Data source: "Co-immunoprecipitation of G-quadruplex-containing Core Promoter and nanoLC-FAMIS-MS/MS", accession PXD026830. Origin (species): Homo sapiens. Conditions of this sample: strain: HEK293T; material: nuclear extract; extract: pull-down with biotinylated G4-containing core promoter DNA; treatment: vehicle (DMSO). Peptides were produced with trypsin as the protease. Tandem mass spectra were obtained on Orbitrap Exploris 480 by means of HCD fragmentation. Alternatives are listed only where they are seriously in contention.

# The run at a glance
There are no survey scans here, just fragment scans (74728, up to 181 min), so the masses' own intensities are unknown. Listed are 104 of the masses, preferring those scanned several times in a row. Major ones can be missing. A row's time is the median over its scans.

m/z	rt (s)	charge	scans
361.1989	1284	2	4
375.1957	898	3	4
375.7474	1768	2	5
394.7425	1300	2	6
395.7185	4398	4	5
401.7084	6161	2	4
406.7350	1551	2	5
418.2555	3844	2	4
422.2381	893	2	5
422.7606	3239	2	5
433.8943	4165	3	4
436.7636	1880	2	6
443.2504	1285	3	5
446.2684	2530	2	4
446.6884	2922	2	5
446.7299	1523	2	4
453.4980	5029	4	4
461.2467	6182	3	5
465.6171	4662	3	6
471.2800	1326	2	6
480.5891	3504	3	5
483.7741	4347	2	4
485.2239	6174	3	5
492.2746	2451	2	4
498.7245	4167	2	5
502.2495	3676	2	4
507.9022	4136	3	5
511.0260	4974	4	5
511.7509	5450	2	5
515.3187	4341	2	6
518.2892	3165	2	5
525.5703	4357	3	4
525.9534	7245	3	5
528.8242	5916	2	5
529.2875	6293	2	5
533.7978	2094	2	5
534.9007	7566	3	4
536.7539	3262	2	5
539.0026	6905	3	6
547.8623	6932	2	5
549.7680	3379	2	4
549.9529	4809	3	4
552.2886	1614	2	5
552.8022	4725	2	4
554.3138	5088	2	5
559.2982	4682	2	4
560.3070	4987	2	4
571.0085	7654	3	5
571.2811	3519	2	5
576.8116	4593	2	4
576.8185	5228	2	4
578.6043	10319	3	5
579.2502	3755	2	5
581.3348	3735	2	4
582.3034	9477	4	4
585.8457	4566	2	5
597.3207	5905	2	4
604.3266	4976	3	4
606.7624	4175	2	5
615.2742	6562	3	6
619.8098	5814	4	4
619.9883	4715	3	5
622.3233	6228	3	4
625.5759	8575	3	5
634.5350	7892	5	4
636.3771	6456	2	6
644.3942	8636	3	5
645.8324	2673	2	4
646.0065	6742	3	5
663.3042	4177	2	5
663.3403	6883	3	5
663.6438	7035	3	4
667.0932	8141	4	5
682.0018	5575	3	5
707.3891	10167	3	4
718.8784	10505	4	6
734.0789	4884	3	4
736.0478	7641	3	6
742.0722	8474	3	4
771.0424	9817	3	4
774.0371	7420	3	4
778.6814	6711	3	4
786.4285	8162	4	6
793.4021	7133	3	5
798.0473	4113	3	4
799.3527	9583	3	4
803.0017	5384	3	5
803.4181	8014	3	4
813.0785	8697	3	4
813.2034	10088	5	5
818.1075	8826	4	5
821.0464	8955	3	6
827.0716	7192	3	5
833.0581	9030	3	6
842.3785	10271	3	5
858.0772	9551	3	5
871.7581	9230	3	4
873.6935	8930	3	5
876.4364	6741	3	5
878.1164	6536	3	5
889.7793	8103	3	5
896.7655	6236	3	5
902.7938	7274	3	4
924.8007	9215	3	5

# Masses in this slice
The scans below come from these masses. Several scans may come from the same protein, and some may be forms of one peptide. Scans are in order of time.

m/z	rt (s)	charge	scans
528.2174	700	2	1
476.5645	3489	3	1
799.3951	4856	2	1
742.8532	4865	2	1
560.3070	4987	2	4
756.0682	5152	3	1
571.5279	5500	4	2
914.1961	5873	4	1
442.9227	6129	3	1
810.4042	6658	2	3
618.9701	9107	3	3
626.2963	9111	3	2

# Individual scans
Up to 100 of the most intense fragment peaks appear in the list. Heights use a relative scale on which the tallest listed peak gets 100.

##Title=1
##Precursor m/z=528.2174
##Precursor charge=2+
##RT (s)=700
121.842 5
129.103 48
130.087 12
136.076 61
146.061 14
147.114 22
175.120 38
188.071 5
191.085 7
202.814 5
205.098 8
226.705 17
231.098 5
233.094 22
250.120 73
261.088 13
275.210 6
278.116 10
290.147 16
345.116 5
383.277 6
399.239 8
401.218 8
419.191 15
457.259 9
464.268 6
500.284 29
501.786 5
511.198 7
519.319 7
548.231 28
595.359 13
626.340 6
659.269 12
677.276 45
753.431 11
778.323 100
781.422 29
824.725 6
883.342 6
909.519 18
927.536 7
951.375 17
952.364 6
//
Fragment annotation:
175.120,y1 +R
290.147,y2 +D
419.191,y3 +E
548.231,y4 +E
677.276,y5 +E
778.323,y6 +T
278.116,b2 +NY
659.269,y5-H2O
261.088,b2-NH3
250.120,a2
231.098,internal TE
136.076,immonium Y
First choice: NYTEEEDR
Match confidence: 99%

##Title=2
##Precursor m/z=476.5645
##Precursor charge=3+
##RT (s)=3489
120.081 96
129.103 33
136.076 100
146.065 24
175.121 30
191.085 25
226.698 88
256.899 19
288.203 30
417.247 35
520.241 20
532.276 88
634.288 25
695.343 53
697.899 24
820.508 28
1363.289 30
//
Fragment annotation:
175.121,y1 +R
288.203,y2 +L
417.247,y3 +E
532.276,y4 +D
695.343,y5 +Y
520.241,b4
634.288,b5 +N
120.081,immonium F
136.076,immonium Y
First choice: FDKENVYDELR
Match confidence: 99%

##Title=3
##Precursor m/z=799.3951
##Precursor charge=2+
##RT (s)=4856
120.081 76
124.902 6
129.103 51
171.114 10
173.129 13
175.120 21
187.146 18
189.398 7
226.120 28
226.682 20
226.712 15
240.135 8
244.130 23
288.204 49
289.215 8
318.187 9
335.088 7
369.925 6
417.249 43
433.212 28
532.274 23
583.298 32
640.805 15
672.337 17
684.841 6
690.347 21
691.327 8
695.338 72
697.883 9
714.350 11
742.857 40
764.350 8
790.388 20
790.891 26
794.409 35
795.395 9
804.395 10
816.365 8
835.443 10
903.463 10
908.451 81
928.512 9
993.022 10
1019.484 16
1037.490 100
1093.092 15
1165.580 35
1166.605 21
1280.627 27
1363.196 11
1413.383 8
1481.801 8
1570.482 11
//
Against scan 2, this peptide measures about 170.10 Da heavier. Recurring here: scan 2's y1, y2, y3, y4 and y5. Shifted by that mass: that scan's b4 to 690.347 (b6 here), b5 to 804.395 (b7 here).
Fragment annotation:
175.120,y1 +R
288.204,y2 +L
417.249,y3 +E
532.274,y4 +D
695.338,y5 +Y
794.409,y6 +V
908.451,y7 +N
1037.490,y8 +E
1165.580,y9 +K
583.298,y9++
1280.627,y10 +D
640.805,y10++
714.350,y11++ +F
742.857,y12++ +G
171.114,b2 +LG
318.187,b3 +F
433.212,b4 +D
690.347,b6 +KE
804.395,b7 +N
903.463,b8 +V
1019.484,y8-H2O
672.337,b6-H2O
790.388,precursor-H2O++
790.891,precursor-NH3++
244.130,internal DK
120.081,immonium F
First choice: LGFDKENVYDELR
Match confidence: 99%

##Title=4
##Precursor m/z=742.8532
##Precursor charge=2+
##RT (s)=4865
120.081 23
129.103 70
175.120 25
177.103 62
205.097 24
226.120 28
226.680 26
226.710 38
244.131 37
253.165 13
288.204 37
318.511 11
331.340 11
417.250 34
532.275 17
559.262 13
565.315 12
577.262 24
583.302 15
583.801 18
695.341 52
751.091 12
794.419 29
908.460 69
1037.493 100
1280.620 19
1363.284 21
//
Against scan 2, the neutral mass is about 57.02 Da heavier. Recurring here: that scan's y1, y2, y3, y4 and y5. Moved by the same mass: scan 2's b4 to 577.262 (b5 here).
Fragment annotation:
175.120,y1 +R
288.204,y2 +L
417.250,y3 +E
532.275,y4 +D
695.341,y5 +Y
794.419,y6 +V
908.460,y7 +N
1037.493,y8 +E
583.302,y9++ +K
1280.620,y10 +D
205.097,b2 +GF
577.262,b5 +DKE
559.262,b5-H2O
177.103,a2
244.131,internal DK
120.081,immonium F
583.801,y9++ isotope
First choice: GFDKENVYDELR
Match confidence: 99%

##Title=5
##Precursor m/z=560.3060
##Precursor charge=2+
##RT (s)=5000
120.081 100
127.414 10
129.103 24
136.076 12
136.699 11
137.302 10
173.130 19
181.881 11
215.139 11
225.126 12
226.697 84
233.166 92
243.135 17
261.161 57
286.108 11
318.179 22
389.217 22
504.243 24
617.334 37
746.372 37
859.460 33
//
Fragment annotation:
617.334,y5
261.161,b2 +LF
746.372,b6
859.460,b7 +L
243.135,y4-NH3++
233.166,a2
120.081,immonium F
First choice: LFLEDQLKN
Match confidence: 95%

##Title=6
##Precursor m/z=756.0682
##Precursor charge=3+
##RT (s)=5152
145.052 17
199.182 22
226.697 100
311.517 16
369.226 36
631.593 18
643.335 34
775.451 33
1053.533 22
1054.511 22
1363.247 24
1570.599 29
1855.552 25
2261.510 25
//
Fragment annotation:
369.226,y3 +PPR
1053.533,y8
775.451,b7
First choice: APRPPKQPNVQDFQFFPPR
Match confidence: 60%

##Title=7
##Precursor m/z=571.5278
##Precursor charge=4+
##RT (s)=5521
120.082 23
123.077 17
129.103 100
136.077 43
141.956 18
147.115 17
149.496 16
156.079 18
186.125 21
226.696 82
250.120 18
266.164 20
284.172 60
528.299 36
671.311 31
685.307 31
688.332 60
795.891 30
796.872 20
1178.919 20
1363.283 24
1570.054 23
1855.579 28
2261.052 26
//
Fragment annotation:
147.115,y1 +K
284.172,y2 +H
528.299,y4 +ML
688.332,y5 +C(+57.02)
795.891,y12++
186.125,b2 +GK
685.307,b11++
129.103,y1-H2O
266.164,y2-H2O
671.311,y5-NH3
120.082,immonium F
136.077,immonium Y
First choice: GKNYTEEEDRFLIC(+57.02)MLHK
Match confidence: 90%

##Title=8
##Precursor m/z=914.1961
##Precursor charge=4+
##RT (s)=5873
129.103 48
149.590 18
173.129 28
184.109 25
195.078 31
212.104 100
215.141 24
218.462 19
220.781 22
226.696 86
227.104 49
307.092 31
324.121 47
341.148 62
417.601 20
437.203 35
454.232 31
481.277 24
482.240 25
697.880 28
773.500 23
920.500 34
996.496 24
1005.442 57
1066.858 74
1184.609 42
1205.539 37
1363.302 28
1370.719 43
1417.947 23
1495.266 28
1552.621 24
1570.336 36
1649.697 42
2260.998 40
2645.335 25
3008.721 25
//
Fragment annotation:
1005.442,y8
1205.539,y10 +SL
1649.697,y14
996.496,y26+++
1066.858,y28+++ +PN
212.104,b2 +NP
341.148,b3 +E
454.232,b4 +L
129.103,y1-H2O
195.078,b2-NH3
324.121,b3-NH3
437.203,b4-NH3
184.109,a2
227.104,internal PE
482.240,internal PNAAQ
First choice: NPELPNAAQAQKEEQLKIDEAESLNDEELEEK with an M+2 precursor
Match confidence: 60%

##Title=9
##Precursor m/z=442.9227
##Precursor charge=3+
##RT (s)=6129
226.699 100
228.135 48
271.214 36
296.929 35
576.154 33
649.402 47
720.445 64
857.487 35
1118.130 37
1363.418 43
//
Fragment annotation:
649.402,y5
720.445,y6 +A
857.487,y7 +H
228.135,b2 +IN
First choice: INIEHALTFLR
Match confidence: 90%

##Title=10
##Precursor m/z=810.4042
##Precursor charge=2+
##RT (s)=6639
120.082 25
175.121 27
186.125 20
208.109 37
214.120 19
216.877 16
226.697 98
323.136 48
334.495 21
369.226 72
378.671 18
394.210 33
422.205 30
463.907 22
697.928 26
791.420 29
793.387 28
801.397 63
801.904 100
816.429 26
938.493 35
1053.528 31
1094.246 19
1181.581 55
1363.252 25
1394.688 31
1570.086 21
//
Fragment annotation:
175.121,y1 +R
369.226,y3 +PP
791.420,y6 +QFF
938.493,y7 +F
1053.528,y8 +D
1181.581,y9 +Q
1394.688,y11 +NV
208.109,b2-H2O
323.136,b3-NH3
422.205,b4-NH3
801.397,precursor-H2O++
801.904,precursor-NH3++
186.125,internal NV-CO
214.120,internal NV
120.082,immonium F
First choice: QPNVQDFQFFPPR
Match confidence: 99%

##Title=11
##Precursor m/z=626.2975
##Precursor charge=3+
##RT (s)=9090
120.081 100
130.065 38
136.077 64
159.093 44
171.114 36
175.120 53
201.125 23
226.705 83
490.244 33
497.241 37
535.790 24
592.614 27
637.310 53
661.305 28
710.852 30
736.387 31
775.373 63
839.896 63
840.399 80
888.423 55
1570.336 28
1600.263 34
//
Fragment annotation:
175.120,y1 +R
490.244,y3 +WE
637.310,y4 +F
736.387,y5 +V
710.852,y11++
775.373,y12++ +E
839.896,y13++ +E
888.423,y14++ +P
592.614,y14+++
171.114,a2
120.081,immonium F
136.077,immonium Y
159.093,immonium W
840.399,y13++ isotope
First choice: TPEEVIEYSAVFWER with a sodium ion in place of a proton (+21.982 Da) (unlocalised)
Match confidence: 90%

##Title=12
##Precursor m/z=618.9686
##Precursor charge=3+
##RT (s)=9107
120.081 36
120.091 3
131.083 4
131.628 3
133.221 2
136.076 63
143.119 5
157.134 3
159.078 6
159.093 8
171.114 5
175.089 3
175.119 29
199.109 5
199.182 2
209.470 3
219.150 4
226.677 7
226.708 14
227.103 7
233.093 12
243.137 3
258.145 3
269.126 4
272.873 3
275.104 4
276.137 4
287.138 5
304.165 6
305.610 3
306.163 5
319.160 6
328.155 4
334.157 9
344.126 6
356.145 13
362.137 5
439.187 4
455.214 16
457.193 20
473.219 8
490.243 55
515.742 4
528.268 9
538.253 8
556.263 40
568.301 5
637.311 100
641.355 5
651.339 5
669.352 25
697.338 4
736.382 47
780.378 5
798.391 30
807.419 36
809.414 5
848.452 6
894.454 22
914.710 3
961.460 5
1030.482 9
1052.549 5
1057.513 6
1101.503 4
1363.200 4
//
Relative to scan 11, the neutral mass is about 21.99 Da lighter. The peaks in common include scan 11's y1, y3, y4 and y5.
Fragment annotation:
175.119,y1 +R
304.165,y2 +E
490.243,y3 +W
637.311,y4 +F
319.160,y4++
736.382,y5 +V
807.419,y6 +A
894.454,y7 +S
1057.513,y8 +Y
199.109,b2 +TP
328.155,b3 +E
457.193,b4 +E
556.263,b5 +V
669.352,b6 +I
798.391,b7 +E
961.460,b8 +Y
287.138,y2-NH3
473.219,y3-NH3
439.187,b4-H2O
538.253,b5-H2O
651.339,b6-H2O
780.378,b7-H2O
1030.482,b9-H2O
1101.503,b10-H2O
171.114,a2
528.268,a5
641.355,a6
131.083,internal SA-CO
159.078,internal SA
227.103,internal PE
243.137,internal IE
258.145,internal SAV
306.163,internal FW-CO
334.157,internal FW
356.145,internal PEE
455.214,internal PEEV
568.301,internal PEEVI
120.081,immonium F
136.076,immonium Y
159.093,immonium W
First choice: TPEEVIEYSAVFWER
Match confidence: 99%

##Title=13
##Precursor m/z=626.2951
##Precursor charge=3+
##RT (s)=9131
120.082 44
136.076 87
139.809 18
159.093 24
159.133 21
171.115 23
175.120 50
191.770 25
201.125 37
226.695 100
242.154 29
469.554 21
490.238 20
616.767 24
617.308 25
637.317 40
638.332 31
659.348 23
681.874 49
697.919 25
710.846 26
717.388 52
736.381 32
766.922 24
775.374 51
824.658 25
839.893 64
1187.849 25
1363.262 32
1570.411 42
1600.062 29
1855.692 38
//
The same precursor as scan 11. Shared peaks include scan 11's y1, y3, y4, y5, y11++, y12++ and y13++.
Fragment annotation:
175.120,y1 +R
490.238,y3 +WE
637.317,y4 +F
736.381,y5 +V
710.846,y11++
775.374,y12++ +E
839.893,y13++ +E
171.115,a2
120.082,immonium F
136.076,immonium Y
159.093,immonium W
First choice: TPEEVIEYSAVFWER with a sodium ion in place of a proton (+21.982 Da); the site is not settled
Match confidence: 90%

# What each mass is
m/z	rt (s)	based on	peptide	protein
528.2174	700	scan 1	NYTEEEDR	SMARCA5 (or a close relative)
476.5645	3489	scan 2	FDKENVYDELR	SMARCA5
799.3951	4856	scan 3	LGFDKENVYDELR	SMARCA5
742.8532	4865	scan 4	GFDKENVYDELR	SMARCA5
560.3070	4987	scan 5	LFLEDQLKN	SYNE2
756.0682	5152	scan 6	APRPPKQPNVQDFQFFPPR (uncertain)	SMARCA5 (or a close relative), if the peptide is right
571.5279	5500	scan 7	GKNYTEEEDRFLIC(+57.02)MLHK	SMARCA5 (or a close relative)
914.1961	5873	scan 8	NPELPNAAQAQKEEQLKIDEAESLNDEELEEK with an M+2 precursor (uncertain)	SMARCA5, if the peptide is right
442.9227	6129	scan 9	INIEHALTFLR	SYNE2
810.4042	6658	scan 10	QPNVQDFQFFPPR	SMARCA5 (or a close relative)
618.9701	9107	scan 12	TPEEVIEYSAVFWER	SMARCA5
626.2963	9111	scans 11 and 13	TPEEVIEYSAVFWER with a sodium ion in place of a proton (+21.982 Da) (unlocalised)	SMARCA5

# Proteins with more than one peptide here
- Scans 1, 2, 3, 4, 7, 10, 11, 12 and 13: 7 peptides of SWI/SNF-related matrix-associated actin-dependent regulator of chromatin subfamily A member 5 (SMARCA5, O60264). These scans cover residues 768-780, 876-890 and 944-974 of its 1052 residues. 3 of the peptides could also come from a close relative. Scans 6 and 8 may belong here too.
- Scans 5 and 9: 2 peptides of Nesprin-2 (SYNE2, Q8WXH0). These scans cover residues 92-102 and 2911-2919 of its 6885 residues.